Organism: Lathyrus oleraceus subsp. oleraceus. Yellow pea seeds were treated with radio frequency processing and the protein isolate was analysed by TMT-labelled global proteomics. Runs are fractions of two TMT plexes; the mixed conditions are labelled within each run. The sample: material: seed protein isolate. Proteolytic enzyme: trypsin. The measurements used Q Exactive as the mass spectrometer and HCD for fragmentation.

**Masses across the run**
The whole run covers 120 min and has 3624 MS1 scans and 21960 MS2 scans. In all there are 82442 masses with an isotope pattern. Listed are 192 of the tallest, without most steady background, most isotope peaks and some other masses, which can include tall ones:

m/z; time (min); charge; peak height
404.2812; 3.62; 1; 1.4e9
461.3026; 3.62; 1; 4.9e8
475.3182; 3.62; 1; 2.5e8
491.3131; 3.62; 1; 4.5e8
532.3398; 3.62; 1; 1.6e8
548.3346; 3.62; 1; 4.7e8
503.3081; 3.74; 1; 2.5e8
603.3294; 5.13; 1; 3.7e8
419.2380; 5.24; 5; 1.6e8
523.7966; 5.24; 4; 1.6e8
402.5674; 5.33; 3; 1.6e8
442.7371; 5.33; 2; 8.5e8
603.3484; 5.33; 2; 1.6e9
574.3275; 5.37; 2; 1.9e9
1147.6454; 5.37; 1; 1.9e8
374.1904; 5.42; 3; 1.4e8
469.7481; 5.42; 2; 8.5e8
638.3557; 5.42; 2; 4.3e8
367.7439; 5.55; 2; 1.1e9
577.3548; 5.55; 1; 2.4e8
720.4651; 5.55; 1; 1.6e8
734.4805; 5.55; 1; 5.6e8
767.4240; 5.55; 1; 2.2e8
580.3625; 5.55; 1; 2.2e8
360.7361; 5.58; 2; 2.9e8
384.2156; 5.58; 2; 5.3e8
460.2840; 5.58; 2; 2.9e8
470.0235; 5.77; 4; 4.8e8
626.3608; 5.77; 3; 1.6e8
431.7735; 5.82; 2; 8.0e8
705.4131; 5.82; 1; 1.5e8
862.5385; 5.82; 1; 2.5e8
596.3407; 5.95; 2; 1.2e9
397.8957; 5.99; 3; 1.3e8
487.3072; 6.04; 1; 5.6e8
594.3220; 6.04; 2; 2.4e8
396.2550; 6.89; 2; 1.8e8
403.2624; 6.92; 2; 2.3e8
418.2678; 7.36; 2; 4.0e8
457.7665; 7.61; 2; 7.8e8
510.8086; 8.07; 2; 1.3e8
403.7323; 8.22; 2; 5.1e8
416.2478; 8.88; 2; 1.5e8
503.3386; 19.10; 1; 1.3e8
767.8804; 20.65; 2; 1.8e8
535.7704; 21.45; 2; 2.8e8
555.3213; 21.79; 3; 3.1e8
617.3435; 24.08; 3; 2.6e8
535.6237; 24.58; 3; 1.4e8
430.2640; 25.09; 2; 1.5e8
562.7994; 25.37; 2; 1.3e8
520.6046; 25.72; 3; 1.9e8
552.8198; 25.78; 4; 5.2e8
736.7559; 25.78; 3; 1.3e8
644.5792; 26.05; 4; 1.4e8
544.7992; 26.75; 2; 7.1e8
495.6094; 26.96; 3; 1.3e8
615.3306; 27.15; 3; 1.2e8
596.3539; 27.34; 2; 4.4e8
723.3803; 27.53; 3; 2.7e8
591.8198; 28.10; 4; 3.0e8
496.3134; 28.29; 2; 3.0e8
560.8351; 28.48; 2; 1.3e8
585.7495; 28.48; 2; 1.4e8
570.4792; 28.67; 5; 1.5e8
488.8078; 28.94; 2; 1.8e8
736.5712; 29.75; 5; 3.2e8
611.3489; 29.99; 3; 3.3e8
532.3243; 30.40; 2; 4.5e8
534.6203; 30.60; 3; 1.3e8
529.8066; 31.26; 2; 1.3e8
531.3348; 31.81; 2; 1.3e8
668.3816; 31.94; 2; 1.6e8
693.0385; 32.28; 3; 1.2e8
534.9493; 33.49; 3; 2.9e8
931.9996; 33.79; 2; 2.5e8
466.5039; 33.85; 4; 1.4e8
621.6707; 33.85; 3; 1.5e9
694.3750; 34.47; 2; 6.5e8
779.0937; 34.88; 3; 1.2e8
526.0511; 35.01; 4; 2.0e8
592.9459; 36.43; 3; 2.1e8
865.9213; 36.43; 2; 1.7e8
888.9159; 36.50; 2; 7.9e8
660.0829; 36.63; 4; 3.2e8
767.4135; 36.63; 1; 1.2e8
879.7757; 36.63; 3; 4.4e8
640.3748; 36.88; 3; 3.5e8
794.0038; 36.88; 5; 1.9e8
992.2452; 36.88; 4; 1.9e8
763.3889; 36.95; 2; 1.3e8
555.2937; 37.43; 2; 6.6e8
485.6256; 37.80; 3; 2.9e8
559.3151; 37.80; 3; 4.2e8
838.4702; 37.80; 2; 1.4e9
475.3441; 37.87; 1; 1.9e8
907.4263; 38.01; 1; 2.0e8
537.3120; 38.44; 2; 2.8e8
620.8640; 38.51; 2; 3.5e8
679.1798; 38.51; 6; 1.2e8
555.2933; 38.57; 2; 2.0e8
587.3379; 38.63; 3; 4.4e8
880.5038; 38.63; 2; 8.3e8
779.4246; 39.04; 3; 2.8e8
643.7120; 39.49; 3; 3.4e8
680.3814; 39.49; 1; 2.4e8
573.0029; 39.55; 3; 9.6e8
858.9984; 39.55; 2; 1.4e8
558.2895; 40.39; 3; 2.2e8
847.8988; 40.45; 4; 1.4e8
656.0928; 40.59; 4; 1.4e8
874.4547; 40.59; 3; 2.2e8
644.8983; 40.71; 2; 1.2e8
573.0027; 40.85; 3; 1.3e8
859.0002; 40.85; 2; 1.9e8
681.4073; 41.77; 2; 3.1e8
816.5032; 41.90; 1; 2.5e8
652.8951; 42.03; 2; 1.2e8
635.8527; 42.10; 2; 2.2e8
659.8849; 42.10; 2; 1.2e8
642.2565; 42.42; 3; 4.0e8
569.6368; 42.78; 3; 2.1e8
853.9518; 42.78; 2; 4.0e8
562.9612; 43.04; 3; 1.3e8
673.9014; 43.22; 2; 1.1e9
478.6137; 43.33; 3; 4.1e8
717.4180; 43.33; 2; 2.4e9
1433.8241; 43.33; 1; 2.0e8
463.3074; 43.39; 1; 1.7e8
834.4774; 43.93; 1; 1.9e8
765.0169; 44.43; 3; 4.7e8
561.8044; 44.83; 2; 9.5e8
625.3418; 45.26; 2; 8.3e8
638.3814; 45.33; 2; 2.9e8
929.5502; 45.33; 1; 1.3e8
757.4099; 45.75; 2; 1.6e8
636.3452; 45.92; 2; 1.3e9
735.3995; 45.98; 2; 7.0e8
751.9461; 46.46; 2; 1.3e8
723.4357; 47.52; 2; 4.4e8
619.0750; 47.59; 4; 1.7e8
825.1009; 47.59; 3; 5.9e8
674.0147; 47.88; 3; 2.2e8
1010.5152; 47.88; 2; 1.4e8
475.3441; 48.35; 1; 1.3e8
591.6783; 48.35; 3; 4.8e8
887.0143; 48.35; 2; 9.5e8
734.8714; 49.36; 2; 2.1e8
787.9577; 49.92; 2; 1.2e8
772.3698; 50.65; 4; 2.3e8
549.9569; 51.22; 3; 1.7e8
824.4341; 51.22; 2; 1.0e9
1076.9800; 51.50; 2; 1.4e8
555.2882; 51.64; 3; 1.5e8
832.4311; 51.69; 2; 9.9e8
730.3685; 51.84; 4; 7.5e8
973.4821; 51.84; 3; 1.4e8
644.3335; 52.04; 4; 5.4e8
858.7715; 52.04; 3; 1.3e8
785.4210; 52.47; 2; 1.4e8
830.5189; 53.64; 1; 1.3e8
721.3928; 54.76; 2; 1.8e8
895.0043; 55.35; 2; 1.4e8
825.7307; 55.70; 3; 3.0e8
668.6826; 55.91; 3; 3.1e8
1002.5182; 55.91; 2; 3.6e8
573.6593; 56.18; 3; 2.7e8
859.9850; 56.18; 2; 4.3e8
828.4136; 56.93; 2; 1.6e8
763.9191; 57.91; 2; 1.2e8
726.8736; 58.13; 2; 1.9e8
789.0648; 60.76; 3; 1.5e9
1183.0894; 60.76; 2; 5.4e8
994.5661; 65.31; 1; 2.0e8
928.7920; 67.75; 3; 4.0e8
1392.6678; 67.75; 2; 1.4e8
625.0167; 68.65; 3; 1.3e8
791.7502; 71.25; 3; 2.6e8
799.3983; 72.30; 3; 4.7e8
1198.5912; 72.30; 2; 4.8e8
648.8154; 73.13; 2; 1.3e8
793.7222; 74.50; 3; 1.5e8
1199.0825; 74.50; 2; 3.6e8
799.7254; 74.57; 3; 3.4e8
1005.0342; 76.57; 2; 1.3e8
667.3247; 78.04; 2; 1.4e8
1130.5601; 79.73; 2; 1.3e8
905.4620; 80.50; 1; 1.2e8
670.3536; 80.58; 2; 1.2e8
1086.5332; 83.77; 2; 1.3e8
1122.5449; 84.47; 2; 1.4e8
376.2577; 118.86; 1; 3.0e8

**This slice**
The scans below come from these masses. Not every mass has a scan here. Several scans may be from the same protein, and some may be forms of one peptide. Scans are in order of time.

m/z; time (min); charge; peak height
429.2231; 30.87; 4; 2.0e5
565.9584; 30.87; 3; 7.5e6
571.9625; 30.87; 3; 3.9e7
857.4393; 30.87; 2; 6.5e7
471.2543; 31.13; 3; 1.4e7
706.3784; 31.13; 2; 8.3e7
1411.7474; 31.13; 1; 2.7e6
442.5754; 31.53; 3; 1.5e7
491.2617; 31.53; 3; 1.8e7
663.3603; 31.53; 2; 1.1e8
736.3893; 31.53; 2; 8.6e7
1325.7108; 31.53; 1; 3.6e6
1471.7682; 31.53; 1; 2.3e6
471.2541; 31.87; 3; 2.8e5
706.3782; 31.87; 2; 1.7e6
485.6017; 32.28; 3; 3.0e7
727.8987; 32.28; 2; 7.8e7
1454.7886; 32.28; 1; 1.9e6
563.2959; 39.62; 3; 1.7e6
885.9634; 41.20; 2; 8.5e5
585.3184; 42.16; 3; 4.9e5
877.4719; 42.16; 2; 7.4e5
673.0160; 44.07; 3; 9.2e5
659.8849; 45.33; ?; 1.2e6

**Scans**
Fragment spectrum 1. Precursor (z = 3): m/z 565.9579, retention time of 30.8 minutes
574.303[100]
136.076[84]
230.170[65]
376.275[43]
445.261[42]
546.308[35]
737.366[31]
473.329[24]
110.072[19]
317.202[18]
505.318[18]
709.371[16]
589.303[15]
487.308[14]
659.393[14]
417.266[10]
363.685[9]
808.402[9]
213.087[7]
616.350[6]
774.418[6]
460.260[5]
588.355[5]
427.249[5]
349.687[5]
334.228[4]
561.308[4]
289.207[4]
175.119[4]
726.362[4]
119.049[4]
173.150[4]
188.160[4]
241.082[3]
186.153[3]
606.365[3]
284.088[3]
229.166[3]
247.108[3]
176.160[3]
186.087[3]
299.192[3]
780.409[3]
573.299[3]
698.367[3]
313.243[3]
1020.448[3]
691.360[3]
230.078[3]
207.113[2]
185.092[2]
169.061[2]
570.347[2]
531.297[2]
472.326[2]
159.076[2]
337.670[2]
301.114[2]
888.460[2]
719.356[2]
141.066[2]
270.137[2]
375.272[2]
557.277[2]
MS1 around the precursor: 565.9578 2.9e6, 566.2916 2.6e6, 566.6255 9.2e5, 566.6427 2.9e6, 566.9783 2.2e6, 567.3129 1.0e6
Interpretation: unknown

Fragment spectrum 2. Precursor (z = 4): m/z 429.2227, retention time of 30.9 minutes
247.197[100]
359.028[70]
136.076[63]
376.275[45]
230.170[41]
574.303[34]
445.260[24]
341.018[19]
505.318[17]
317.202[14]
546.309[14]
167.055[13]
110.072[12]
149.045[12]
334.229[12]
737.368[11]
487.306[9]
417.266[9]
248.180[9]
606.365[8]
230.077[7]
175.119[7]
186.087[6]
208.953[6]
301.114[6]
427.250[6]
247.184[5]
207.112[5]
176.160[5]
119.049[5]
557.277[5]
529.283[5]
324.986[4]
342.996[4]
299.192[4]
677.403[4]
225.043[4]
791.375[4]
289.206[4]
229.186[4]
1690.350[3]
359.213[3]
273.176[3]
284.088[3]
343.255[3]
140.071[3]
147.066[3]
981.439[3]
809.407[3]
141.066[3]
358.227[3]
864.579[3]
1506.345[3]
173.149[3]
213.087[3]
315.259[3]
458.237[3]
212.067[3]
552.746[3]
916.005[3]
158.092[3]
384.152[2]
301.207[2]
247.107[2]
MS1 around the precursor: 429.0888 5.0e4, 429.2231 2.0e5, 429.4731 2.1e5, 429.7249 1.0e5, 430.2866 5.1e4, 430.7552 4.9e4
Interpretation: [+229.1629]-SQEYANDATEK[+229.1629]
Estimated probability: 99%
Identified fragments: y1 +K[+229.1629] (376.28); y2 +E (505.32); y3 +T (606.37); y4 +A (677.40); b1 +[+229.1629]-S (317.20); b2 +Q (445.26); b3 +E (574.30); b4 +Y (737.37); y2-H2O (487.31); b2-H2O (427.25); b3-NH3 (557.28); b5-NH3 (791.38); a1 (289.21); a2 (417.27); a3 (546.31); internal-AND (301.11); Imm-Y (136.08); whole tag (230.17)

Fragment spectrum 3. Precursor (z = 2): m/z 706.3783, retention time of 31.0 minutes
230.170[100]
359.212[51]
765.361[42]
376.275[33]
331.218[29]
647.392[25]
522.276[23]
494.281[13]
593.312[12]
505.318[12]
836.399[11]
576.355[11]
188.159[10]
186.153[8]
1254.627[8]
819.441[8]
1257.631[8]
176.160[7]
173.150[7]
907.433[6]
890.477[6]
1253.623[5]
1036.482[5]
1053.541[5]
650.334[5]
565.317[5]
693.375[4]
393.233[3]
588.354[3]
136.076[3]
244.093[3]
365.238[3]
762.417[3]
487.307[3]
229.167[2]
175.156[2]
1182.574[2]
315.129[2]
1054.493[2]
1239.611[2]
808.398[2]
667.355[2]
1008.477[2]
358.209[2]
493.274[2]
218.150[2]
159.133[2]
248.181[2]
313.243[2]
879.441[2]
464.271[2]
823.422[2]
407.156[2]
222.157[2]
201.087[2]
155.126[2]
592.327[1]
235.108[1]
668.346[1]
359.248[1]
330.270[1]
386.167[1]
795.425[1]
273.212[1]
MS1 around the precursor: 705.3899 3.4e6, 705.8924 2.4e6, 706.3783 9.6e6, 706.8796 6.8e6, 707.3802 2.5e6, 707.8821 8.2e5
Interpretation: [+229.1629]-EYAGDAAEK[+229.1629]
Estimated probability: 99%
Identified fragments: y1 +K[+229.1629] (376.28); y2 +E (505.32); y3 +A (576.36); y4 +A (647.39); y5 +D (762.42); y6 +G (819.44); y7 +A (890.48); y8 +Y (1053.54); b1 +[+229.1629]-E (359.21); b2 +Y (522.28); b3 +A (593.31); b4 +G (650.33); b5 +D (765.36); b6 +A (836.40); b7 +A (907.43); b8 +E (1036.48); y1-NH3 (359.25); y2-H2O (487.31); a1 (331.22); a2 (494.28); a3 (565.32); a6 (808.40); a7 (879.44); a8 (1008.48); internal-AE (201.09); internal-YA (235.11); internal-AGD (244.09); internal-AGDA (315.13); internal-YAGD (407.16); Imm-Y (136.08); whole tag (230.17)

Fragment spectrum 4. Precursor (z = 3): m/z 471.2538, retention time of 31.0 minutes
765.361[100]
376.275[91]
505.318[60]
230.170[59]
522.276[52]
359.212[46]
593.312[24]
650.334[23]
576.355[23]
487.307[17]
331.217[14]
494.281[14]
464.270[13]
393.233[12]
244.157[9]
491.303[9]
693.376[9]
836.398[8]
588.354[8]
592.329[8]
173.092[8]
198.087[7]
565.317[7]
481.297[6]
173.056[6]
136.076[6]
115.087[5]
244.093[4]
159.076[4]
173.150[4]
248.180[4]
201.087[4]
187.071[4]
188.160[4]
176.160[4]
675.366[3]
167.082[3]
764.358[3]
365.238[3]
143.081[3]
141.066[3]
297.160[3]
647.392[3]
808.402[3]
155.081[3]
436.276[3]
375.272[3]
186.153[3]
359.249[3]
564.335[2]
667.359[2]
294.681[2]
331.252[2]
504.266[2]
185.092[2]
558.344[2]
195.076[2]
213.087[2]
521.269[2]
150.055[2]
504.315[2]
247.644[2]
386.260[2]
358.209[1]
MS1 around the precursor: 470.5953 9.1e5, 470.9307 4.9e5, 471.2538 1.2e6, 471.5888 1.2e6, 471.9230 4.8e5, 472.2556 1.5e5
Same neutral mass as scan 3, in a different charge state and at about the same time. Shared peaks include that scan's b3, b4, b5, b6, y1, y2, y3 and y4.
Interpretation: [+229.1629]-EYAGDAAEK[+229.1629]
Estimated probability: 99%
Identified fragments: y1 +K[+229.1629] (376.28); y2 +E (505.32); y3 +A (576.36); y4 +A (647.39); b1 +[+229.1629]-E (359.21); b2 +Y (522.28); b3 +A (593.31); b4 +G (650.33); b5 +D (765.36); b6 +A (836.40); y1-NH3 (359.25); y2-H2O (487.31); y2-H2O 2+ (244.16); y3-H2O (558.34); b2-H2O (504.27); a1 (331.22); a2 (494.28); a3 (565.32); a6 (808.40); internal-AA-CO (115.09); internal-AA (143.08); internal-DA-CO (159.08); internal-GD (173.06); internal-AE-CO (173.09); internal-DA (187.07); internal-AE (201.09); internal-AGD (244.09); Imm-Y (136.08); whole tag (230.17)

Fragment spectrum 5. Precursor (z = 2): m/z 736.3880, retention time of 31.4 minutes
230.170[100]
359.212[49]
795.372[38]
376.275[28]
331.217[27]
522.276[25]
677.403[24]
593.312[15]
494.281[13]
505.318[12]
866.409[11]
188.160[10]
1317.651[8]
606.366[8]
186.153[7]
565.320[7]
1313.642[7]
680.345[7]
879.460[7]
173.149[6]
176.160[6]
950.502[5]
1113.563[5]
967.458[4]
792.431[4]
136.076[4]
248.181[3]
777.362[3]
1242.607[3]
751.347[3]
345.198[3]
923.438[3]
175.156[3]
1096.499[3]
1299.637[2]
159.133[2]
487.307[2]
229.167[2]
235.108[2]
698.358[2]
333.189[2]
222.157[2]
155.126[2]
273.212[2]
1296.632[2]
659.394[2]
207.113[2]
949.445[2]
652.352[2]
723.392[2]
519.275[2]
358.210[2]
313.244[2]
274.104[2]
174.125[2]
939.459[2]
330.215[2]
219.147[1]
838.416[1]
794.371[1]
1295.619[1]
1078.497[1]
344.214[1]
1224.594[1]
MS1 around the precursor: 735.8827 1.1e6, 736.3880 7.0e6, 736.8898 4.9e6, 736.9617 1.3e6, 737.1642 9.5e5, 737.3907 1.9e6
Interpretation: [+229.1629]-EYASDATEK[+229.1629]
Estimated probability: 99%
Identified fragments: y1 +K[+229.1629] (376.28); y2 +E (505.32); y3 +T (606.37); y4 +A (677.40); y5 +D (792.43); y6 +S (879.46); y7 +A (950.50); y8 +Y (1113.56); b1 +[+229.1629]-E (359.21); b2 +Y (522.28); b3 +A (593.31); b4 +S (680.35); b5 +D (795.37); b6 +A (866.41); b7 +T (967.46); b8 +E (1096.50); y2-H2O (487.31); y4-H2O (659.39); b5-H2O (777.36); b7-H2O (949.45); b8-H2O (1078.50); a1 (331.22); a2 (494.28); a3 (565.32); a4 (652.35); a6 (838.42); a7 (939.46); internal-YA-CO (207.11); internal-YA (235.11); internal-ASD (274.10); Imm-Y (136.08); whole tag (230.17)

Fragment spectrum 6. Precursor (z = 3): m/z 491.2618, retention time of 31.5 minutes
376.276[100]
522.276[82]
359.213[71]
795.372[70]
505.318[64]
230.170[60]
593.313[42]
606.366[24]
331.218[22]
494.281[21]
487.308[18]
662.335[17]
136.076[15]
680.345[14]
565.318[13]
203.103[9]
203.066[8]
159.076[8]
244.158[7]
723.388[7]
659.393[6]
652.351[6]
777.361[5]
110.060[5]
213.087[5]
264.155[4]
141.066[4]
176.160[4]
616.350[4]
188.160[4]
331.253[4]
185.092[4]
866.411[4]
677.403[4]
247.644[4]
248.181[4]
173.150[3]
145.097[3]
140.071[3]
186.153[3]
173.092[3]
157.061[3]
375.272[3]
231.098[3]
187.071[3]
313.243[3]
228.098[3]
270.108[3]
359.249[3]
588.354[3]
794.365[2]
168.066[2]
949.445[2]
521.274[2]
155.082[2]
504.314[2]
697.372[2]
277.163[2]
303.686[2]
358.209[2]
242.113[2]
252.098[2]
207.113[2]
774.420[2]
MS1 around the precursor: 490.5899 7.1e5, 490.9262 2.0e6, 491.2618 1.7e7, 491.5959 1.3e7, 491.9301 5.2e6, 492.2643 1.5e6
The same neutral mass as scan 5, in a different charge state and at about the same time. Shared peaks include scan 5's b3, b4, b5, b6, y1, y2, y3 and y4.
Interpretation: [+229.1629]-EYASDATEK[+229.1629]
Estimated probability: 99%
Identified fragments: y1 +K[+229.1629] (376.28); y2 +E (505.32); y3 +T (606.37); y3 2+ (303.69); y4 +A (677.40); b1 +[+229.1629]-E (359.21); b2 +Y (522.28); b3 +A (593.31); b4 +S (680.35); b5 +D (795.37); b6 +A (866.41); y1-NH3 (359.25); y2-H2O (487.31); y2-H2O 2+ (244.16); y3-H2O (588.35); y4-H2O (659.39); y5-H2O (774.42); b4-H2O (662.34); b5-H2O (777.36); b7-H2O (949.45); a1 (331.22); a2 (494.28); a3 (565.32); a4 (652.35); internal-AS-H2O (141.07); internal-AT-CO (145.10); internal-AT-H2O (155.08); internal-AS (159.08); internal-AT (173.09); internal-DA (187.07); internal-SD (203.07); internal-TE-CO (203.10); internal-TE-H2O (213.09); internal-TE (231.10); Imm-Y (136.08); whole tag (230.17)

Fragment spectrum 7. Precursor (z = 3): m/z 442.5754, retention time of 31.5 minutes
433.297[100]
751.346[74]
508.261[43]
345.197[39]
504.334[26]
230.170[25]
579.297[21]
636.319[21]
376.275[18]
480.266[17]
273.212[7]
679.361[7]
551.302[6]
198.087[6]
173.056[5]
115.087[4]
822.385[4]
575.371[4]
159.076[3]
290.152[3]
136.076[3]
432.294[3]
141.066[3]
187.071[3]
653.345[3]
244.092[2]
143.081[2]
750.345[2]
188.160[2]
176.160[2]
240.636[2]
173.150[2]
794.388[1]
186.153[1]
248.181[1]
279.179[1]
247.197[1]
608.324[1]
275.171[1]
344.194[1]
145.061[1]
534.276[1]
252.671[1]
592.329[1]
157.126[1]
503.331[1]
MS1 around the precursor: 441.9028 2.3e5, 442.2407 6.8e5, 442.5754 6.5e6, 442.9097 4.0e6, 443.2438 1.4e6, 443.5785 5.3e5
Interpretation: [+229.1629]-DYAGDAAGK[+229.1629]
Estimated probability: 99%
Identified fragments: y1 +K[+229.1629] (376.28); y2 +G (433.30); y3 +A (504.33); y3 2+ (252.67); y4 +A (575.37); b1 +[+229.1629]-D (345.20); b2 +Y (508.26); b3 +A (579.30); b4 +G (636.32); b5 +D (751.35); b6 +A (822.39); a2 (480.27); a3 (551.30); a4 (608.32); a6 (794.39); internal-AA-CO (115.09); internal-AA (143.08); internal-GD-CO (145.06); internal-DA-CO (159.08); internal-GD (173.06); internal-DA (187.07); internal-AGD (244.09); Imm-Y (136.08); whole tag (230.17)

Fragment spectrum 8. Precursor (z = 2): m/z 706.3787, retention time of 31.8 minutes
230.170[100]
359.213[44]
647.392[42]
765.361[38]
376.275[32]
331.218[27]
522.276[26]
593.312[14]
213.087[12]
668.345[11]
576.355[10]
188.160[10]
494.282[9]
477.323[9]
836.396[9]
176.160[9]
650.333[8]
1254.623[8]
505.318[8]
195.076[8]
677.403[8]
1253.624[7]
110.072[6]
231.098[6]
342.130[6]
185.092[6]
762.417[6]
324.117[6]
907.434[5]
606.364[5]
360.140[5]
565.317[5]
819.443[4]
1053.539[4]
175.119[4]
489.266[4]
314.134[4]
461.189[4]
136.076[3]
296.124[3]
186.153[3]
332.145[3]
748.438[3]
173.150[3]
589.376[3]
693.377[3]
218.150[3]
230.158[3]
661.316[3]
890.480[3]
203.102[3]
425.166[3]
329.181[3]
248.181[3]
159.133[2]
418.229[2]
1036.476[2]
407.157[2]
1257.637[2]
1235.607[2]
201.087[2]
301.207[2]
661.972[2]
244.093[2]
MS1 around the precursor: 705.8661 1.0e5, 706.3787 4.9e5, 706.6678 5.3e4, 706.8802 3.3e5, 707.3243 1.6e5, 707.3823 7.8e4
The same precursor as scan 3. Recurring here: that scan's y1, y2, y3, y4, y5, y6, y7 and y8.
Interpretation: [+229.1629]-EYAGDAAEK[+229.1629]
Estimated probability: 99%
Identified fragments: y1 +K[+229.1629] (376.28); y2 +E (505.32); y3 +A (576.36); y4 +A (647.39); y5 +D (762.42); y6 +G (819.44); y7 +A (890.48); y8 +Y (1053.54); b1 +[+229.1629]-E (359.21); b2 +Y (522.28); b3 +A (593.31); b4 +G (650.33); b5 +D (765.36); b6 +A (836.40); b7 +A (907.43); b8 +E (1036.48); a1 (331.22); a2 (494.28); a3 (565.32); internal-AE (201.09); internal-AGD (244.09); internal-YAGD (407.16); Imm-Y (136.08); whole tag (230.17)

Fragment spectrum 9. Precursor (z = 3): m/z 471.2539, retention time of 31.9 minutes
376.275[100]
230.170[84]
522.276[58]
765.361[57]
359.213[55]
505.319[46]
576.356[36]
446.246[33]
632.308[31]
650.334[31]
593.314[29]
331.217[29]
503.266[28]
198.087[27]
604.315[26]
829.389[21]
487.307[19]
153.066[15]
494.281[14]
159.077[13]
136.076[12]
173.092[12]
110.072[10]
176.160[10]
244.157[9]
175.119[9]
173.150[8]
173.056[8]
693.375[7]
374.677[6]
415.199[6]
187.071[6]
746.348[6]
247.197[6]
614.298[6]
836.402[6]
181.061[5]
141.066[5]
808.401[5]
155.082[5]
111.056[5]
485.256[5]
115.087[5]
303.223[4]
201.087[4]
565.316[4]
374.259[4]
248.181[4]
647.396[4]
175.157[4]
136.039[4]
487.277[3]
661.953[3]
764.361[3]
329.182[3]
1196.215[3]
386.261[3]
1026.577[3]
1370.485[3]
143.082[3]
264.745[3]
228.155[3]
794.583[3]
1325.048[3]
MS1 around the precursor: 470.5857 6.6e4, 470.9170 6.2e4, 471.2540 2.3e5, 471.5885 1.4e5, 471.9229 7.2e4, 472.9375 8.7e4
Same precursor as scan 4. Recurring here: scan 4's b3, b4, b5, b6, y1, y2, y3 and y4.
Interpretation: [+229.1629]-EYAGDAAEK[+229.1629]
Estimated probability: 99%
Identified fragments: y1 +K[+229.1629] (376.28); y2 +E (505.32); y3 +A (576.36); y4 +A (647.40); b1 +[+229.1629]-E (359.21); b2 +Y (522.28); b3 +A (593.31); b4 +G (650.33); b5 +D (765.36); b6 +A (836.40); y2-H2O (487.31); y2-H2O 2+ (244.16); a1 (331.22); a2 (494.28); a3 (565.32); a6 (808.40); internal-AA-CO (115.09); internal-AA (143.08); internal-DA-CO (159.08); internal-GD (173.06); internal-AE-CO (173.09); internal-DA (187.07); internal-AE (201.09); Imm-Y (136.08); whole tag (230.17)

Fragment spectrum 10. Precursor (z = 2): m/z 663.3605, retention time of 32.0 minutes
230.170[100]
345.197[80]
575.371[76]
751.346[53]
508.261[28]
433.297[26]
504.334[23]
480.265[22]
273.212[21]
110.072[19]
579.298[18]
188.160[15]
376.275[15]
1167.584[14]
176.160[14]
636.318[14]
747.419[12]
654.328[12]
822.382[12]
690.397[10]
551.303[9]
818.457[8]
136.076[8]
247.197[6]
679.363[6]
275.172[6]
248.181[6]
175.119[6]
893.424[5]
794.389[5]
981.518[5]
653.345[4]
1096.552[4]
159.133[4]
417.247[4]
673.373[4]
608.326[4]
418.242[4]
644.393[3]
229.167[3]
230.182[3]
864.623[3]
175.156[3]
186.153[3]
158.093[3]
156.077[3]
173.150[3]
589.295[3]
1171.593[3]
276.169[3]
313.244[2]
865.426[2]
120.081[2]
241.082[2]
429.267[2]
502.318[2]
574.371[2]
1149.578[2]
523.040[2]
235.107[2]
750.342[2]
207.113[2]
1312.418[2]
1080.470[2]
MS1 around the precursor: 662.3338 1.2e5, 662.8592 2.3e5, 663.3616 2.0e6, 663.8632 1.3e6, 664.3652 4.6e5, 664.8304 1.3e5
The same neutral mass as scan 7, at another charge and at about the same time. Recurring here: that scan's b3, b4, b5, b6, y1, y2, y3 and y4.
Interpretation: [+229.1629]-DYAGDAAGK[+229.1629]
Estimated probability: 99%
Identified fragments: y1 +K[+229.1629] (376.28); y2 +G (433.30); y3 +A (504.33); y4 +A (575.37); y5 +D (690.40); y6 +G (747.42); y7 +A (818.46); y8 +Y (981.52); b1 +[+229.1629]-D (345.20); b2 +Y (508.26); b3 +A (579.30); b4 +G (636.32); b5 +D (751.35); b6 +A (822.38); b7 +A (893.42); y5-NH3 (673.37); a2 (480.27); a3 (551.30); a4 (608.33); a6 (794.39); a7 (865.43); internal-YA-CO (207.11); internal-YA (235.11); Imm-Y (136.08); whole tag (230.17)

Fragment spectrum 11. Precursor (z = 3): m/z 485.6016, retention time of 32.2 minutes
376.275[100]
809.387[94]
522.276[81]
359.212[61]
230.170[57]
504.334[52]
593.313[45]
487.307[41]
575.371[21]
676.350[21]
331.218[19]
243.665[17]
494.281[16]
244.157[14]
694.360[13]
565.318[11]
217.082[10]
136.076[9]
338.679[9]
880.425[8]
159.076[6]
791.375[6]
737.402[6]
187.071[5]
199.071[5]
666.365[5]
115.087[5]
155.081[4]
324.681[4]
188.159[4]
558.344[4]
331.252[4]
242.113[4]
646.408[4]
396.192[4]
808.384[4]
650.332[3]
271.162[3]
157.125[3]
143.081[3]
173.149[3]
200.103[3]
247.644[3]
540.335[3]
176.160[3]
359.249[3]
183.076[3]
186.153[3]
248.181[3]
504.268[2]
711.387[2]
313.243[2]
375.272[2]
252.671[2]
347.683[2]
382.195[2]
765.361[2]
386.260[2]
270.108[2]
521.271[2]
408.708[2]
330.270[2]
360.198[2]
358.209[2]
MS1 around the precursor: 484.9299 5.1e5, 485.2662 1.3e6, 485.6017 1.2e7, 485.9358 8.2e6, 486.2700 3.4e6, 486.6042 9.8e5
Interpretation: [+229.1629]-EYATDAAQK[+229.1629]
Estimated probability: 99%
Identified fragments: y1 +K[+229.1629] (376.28); y2 +Q (504.33); y2 2+ (252.67); y3 +A (575.37); y4 +A (646.41); b1 +[+229.1629]-E (359.21); b2 +Y (522.28); b3 +A (593.31); b4 +T (694.36); b5 +D (809.39); b6 +A (880.43); y1-NH3 (359.25); y2-NH3 (487.31); y2-NH3 2+ (244.16); y3-NH3 (558.34); b2-H2O (504.27); b4-H2O (676.35); b5-H2O (791.38); a1 (331.22); a2 (494.28); a3 (565.32); a4 (666.37); internal-AA-CO (115.09); internal-AA (143.08); internal-DA-CO (159.08); internal-DA (187.07); internal-TD-H2O (199.07); internal-AQ (200.10); internal-TD (217.08); Imm-Y (136.08); whole tag (230.17)

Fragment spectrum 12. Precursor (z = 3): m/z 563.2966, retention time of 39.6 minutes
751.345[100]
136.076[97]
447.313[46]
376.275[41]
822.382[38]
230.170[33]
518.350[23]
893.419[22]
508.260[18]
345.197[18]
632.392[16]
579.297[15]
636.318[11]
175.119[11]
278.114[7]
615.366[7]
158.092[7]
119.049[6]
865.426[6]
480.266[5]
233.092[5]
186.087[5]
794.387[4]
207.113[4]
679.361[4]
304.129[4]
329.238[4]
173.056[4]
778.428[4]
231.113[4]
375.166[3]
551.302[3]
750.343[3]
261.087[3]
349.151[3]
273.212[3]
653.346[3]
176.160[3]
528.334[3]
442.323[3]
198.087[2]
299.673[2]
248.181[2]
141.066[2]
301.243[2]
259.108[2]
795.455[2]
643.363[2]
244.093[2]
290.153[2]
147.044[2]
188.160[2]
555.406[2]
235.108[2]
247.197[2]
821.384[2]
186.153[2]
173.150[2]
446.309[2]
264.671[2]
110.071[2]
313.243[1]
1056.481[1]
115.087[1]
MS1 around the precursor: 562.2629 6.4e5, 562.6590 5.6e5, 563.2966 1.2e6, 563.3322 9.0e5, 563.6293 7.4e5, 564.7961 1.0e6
Interpretation: [+229.1629]-DYAGDAAYNAAK[+229.1629]
Estimated probability: 99%
Identified fragments: y1 +K[+229.1629] (376.28); y2 +A (447.31); y3 +A (518.35); y4 +N (632.39); y5 +Y (795.46); b1 +[+229.1629]-D (345.20); b2 +Y (508.26); b3 +A (579.30); b4 +G (636.32); b5 +D (751.35); b6 +A (822.38); b7 +A (893.42); b8 +Y (1056.48); y4-NH3 (615.37); y5-NH3 (778.43); a2 (480.27); a3 (551.30); a6 (794.39); a7 (865.43); internal-NA-CO (158.09); internal-GD (173.06); internal-NA (186.09); internal-YA-CO (207.11); internal-YA (235.11); internal-AGD (244.09); internal-YN (278.11); internal-AYN (349.15); Imm-Y (136.08); whole tag (230.17)

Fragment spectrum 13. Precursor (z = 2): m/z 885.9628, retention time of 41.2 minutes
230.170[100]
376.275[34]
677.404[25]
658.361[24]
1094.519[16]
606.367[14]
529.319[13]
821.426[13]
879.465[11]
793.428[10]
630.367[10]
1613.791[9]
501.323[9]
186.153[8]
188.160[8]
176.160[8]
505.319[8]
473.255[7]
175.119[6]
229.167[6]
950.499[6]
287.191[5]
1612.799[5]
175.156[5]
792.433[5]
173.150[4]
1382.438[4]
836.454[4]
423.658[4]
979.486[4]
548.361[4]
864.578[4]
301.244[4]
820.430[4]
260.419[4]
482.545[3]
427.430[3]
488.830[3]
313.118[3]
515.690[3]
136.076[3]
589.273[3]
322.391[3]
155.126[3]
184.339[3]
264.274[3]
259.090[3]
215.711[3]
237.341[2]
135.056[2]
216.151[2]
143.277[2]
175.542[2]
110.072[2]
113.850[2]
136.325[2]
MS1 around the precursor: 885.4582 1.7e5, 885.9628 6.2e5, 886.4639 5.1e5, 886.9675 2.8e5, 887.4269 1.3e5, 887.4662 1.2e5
Compared with scan 6, this peptide measures about 299.15 Da heavier. Recurring here: that scan's y1, y2, y3 and y4. Moved by the same mass: scan 6's b1 to 658.36 (b3 here), b2 to 821.43 (b4 here), b4 to 979.49 (b6 here), b5 to 1094.52 (b7 here).
Interpretation: [+229.1629]-AK[+100.0160]EYASDATEK[+229.1629]
Estimated probability: 90%
Identified fragments: y1 +K[+229.1629] (376.28); y2 +E (505.32); y3 +T (606.37); y4 +A (677.40); y5 +D (792.43); y6 +S (879.47); y7 +A (950.50); b2 +[+229.1629]-AK[+100.0160] (529.32); b3 +E (658.36); b4 +Y (821.43); b6 +AS (979.49); b7 +D (1094.52); a2 (501.32); a3 (630.37); a4 (793.43); Imm-Y (136.08); whole tag (230.17)

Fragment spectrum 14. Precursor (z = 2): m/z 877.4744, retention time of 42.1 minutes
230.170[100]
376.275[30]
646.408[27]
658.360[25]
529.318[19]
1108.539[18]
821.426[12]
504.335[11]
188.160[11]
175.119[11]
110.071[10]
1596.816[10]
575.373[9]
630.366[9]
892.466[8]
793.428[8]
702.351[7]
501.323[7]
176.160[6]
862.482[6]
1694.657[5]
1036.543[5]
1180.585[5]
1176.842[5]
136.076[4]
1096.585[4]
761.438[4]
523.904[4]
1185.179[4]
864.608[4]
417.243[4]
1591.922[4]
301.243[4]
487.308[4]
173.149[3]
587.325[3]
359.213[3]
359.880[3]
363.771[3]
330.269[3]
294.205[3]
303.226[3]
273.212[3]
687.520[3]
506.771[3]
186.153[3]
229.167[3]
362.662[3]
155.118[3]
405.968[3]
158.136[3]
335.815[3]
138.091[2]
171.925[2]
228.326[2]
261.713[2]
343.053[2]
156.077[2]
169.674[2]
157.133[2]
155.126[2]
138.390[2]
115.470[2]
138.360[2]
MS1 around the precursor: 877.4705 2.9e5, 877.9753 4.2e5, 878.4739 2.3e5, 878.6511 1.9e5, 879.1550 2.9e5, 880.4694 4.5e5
Relative to scan 11, the neutral mass is about 299.15 Da heavier. Shared peaks include scan 11's y1, y2, y3 and y4. Shifted by that mass: that scan's b1 to 658.36 (b3 here), b2 to 821.43 (b4 here), b3 to 892.47 (b5 here), b5 to 1108.54 (b7 here).
Interpretation: [+229.1629]-AK[+100.0160]EYATDAAQK[+229.1629]
Estimated probability: 90%
Identified fragments: y1 +K[+229.1629] (376.28); y2 +Q (504.34); y3 +A (575.37); y4 +A (646.41); y5 +D (761.44); y6 +T (862.48); y8 +YA (1096.59); b2 +[+229.1629]-AK[+100.0160] (529.32); b3 +E (658.36); b4 +Y (821.43); b5 +A (892.47); b7 +TD (1108.54); y2-NH3 (487.31); a1 (273.21); a2 (501.32); a3 (630.37); a4 (793.43); Imm-Y (136.08); whole tag (230.17)

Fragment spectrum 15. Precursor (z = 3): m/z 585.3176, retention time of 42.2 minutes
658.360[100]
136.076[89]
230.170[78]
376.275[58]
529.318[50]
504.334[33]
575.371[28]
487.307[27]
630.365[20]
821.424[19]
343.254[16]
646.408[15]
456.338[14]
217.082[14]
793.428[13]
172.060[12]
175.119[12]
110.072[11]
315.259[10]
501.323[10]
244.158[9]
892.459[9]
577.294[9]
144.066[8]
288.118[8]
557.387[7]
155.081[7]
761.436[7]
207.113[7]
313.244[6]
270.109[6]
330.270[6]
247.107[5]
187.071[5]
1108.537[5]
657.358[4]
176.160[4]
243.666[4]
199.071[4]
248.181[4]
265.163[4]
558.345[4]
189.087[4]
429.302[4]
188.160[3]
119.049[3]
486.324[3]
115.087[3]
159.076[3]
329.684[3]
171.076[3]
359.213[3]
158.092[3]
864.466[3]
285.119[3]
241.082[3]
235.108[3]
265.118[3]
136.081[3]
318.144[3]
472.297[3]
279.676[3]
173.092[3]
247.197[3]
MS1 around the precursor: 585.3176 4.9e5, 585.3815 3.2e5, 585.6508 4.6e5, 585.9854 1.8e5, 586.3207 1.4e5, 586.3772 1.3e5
The same neutral mass as scan 14, at another charge and at about the same time. Recurring here: scan 14's b4, b5, b7, y1, y2, y3, y4 and y5.
Interpretation: [+229.1629]-AK[+100.0160]EYATDAAQK[+229.1629]
Estimated probability: 90%
Identified fragments: y1 +K[+229.1629] (376.28); y2 +Q (504.33); y3 +A (575.37); y4 +A (646.41); y5 +D (761.44); b2 +[+229.1629]-AK[+100.0160] (529.32); b2 2+ (265.16); b3 +E (658.36); b3 2+ (329.68); b4 +Y (821.42); b5 +A (892.46); b7 +TD (1108.54); y2-H2O (486.32); y2-NH3 (487.31); y2-NH3 2+ (244.16); y3-NH3 (558.35); y3-NH3 2+ (279.68); a2 (501.32); a3 (630.37); a4 (793.43); a5 (864.47); internal-AT-H2O (155.08); internal-DA-CO (159.08); internal-AT (173.09); internal-DA (187.07); internal-TD-CO (189.09); internal-TD-H2O (199.07); internal-YA-CO (207.11); internal-TD (217.08); internal-YA (235.11); internal-ATD-H2O (270.11); internal-ATD (288.12); Imm-Y (136.08); whole tag (230.17)

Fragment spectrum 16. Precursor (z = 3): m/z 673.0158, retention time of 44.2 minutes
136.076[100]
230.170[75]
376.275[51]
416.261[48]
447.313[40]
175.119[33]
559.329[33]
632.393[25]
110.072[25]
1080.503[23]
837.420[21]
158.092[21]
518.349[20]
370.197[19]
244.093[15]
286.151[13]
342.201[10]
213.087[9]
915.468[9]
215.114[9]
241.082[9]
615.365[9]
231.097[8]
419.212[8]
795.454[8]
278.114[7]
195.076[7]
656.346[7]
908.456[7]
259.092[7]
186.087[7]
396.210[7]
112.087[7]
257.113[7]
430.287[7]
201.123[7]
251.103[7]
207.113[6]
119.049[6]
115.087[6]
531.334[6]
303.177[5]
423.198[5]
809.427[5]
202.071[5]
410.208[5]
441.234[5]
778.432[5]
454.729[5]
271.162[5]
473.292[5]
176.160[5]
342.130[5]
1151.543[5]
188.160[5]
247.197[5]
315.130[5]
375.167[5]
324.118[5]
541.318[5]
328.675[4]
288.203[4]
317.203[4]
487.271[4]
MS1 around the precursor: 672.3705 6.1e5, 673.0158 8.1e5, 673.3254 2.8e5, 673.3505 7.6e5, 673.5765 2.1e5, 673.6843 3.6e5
Compared with scan 12, this peptide measures about 329.16 Da heavier. The peaks in common include scan 12's y1, y2, y3, y4 and y5. Moved by the same mass: that scan's b2 to 837.42 (b4 here), b3 to 908.46 (b5 here), b5 to 1080.50 (b7 here), b6 to 1151.54 (b8 here).
Interpretation: [+229.1629]-TK[+100.0160]DYAGDAAYNAAK[+229.1629]
Estimated probability: 90%
Identified fragments: y1 +K[+229.1629] (376.28); y2 +A (447.31); y3 +A (518.35); y4 +N (632.39); y5 +Y (795.45); b2 +[+229.1629]-TK[+100.0160] (559.33); b4 +DY (837.42); b4 2+ (419.21); b5 +A (908.46); b5 2+ (454.73); b7 +GD (1080.50); b8 +A (1151.54); y2-NH3 (430.29); y4-NH3 (615.37); y5-NH3 (778.43); b2-H2O (541.32); b2-H2O 2+ (271.16); b3-H2O (656.35); b3-H2O 2+ (328.68); b4-H2O 2+ (410.21); a2 (531.33); a4 (809.43); internal-NA-CO (158.09); internal-NA (186.09); internal-AGD (244.09); internal-YN (278.11); internal-AGDA (315.13); Imm-Y (136.08); whole tag (230.17)

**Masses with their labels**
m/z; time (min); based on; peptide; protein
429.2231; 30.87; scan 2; [+229.1629]-SQEYANDATEK[+229.1629]; Uncharacterized protein (A0A9D5AKI1)
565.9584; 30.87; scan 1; not assigned; -
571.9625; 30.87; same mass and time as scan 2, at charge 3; [+229.1629]-SQEYANDATEK[+229.1629]; Uncharacterized protein (A0A9D5AKI1)
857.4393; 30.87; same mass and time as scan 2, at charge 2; [+229.1629]-SQEYANDATEK[+229.1629]; Uncharacterized protein (A0A9D5AKI1)
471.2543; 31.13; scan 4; [+229.1629]-EYAGDAAEK[+229.1629]; Uncharacterized protein (A0A9D5AKI1)
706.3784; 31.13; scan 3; [+229.1629]-EYAGDAAEK[+229.1629]; Uncharacterized protein (A0A9D5AKI1)
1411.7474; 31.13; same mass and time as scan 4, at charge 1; [+229.1629]-EYAGDAAEK[+229.1629]; Uncharacterized protein (A0A9D5AKI1)
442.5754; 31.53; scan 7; [+229.1629]-DYAGDAAGK[+229.1629]; Uncharacterized protein (A0A9D5AKI1)
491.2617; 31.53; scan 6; [+229.1629]-EYASDATEK[+229.1629]; Uncharacterized protein (A0A9D5AKI1)
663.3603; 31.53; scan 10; [+229.1629]-DYAGDAAGK[+229.1629]; Uncharacterized protein (A0A9D5AKI1)
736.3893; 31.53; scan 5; [+229.1629]-EYASDATEK[+229.1629]; Uncharacterized protein (A0A9D5AKI1)
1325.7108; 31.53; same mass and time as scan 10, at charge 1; [+229.1629]-DYAGDAAGK[+229.1629]; Uncharacterized protein (A0A9D5AKI1)
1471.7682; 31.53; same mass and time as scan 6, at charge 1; [+229.1629]-EYASDATEK[+229.1629]; Uncharacterized protein (A0A9D5AKI1)
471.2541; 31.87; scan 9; [+229.1629]-EYAGDAAEK[+229.1629]; Uncharacterized protein (A0A9D5AKI1)
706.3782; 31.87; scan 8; [+229.1629]-EYAGDAAEK[+229.1629]; Uncharacterized protein (A0A9D5AKI1)
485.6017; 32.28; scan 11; [+229.1629]-EYATDAAQK[+229.1629]; Uncharacterized protein (A0A9D5AKI1)
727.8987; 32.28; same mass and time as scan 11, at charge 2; [+229.1629]-EYATDAAQK[+229.1629]; Uncharacterized protein (A0A9D5AKI1)
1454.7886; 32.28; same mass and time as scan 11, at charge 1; [+229.1629]-EYATDAAQK[+229.1629]; Uncharacterized protein (A0A9D5AKI1)
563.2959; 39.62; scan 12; [+229.1629]-DYAGDAAYNAAK[+229.1629]; Uncharacterized protein (A0A9D5AKI1)
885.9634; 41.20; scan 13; [+229.1629]-AK[+100.0160]EYASDATEK[+229.1629]; Uncharacterized protein (A0A9D5AKI1)
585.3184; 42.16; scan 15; [+229.1629]-AK[+100.0160]EYATDAAQK[+229.1629]; Uncharacterized protein (A0A9D5AKI1)
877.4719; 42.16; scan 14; [+229.1629]-AK[+100.0160]EYATDAAQK[+229.1629]; Uncharacterized protein (A0A9D5AKI1)
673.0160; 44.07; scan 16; [+229.1629]-TK[+100.0160]DYAGDAAYNAAK[+229.1629]; Uncharacterized protein (A0A9D5AKI1)
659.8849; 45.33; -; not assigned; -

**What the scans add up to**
- Scans 2, 3, 4, 5, 6, 7, 8, 9, 10, 11, 12, 13, 14, 15 and 16: 9 peptides of Uncharacterized protein (KIW84_040763, A0A9D5AKI1). These scans cover residues 187-197, 213-223, 233-252, 260-273 and 277-285 of its 460 residues.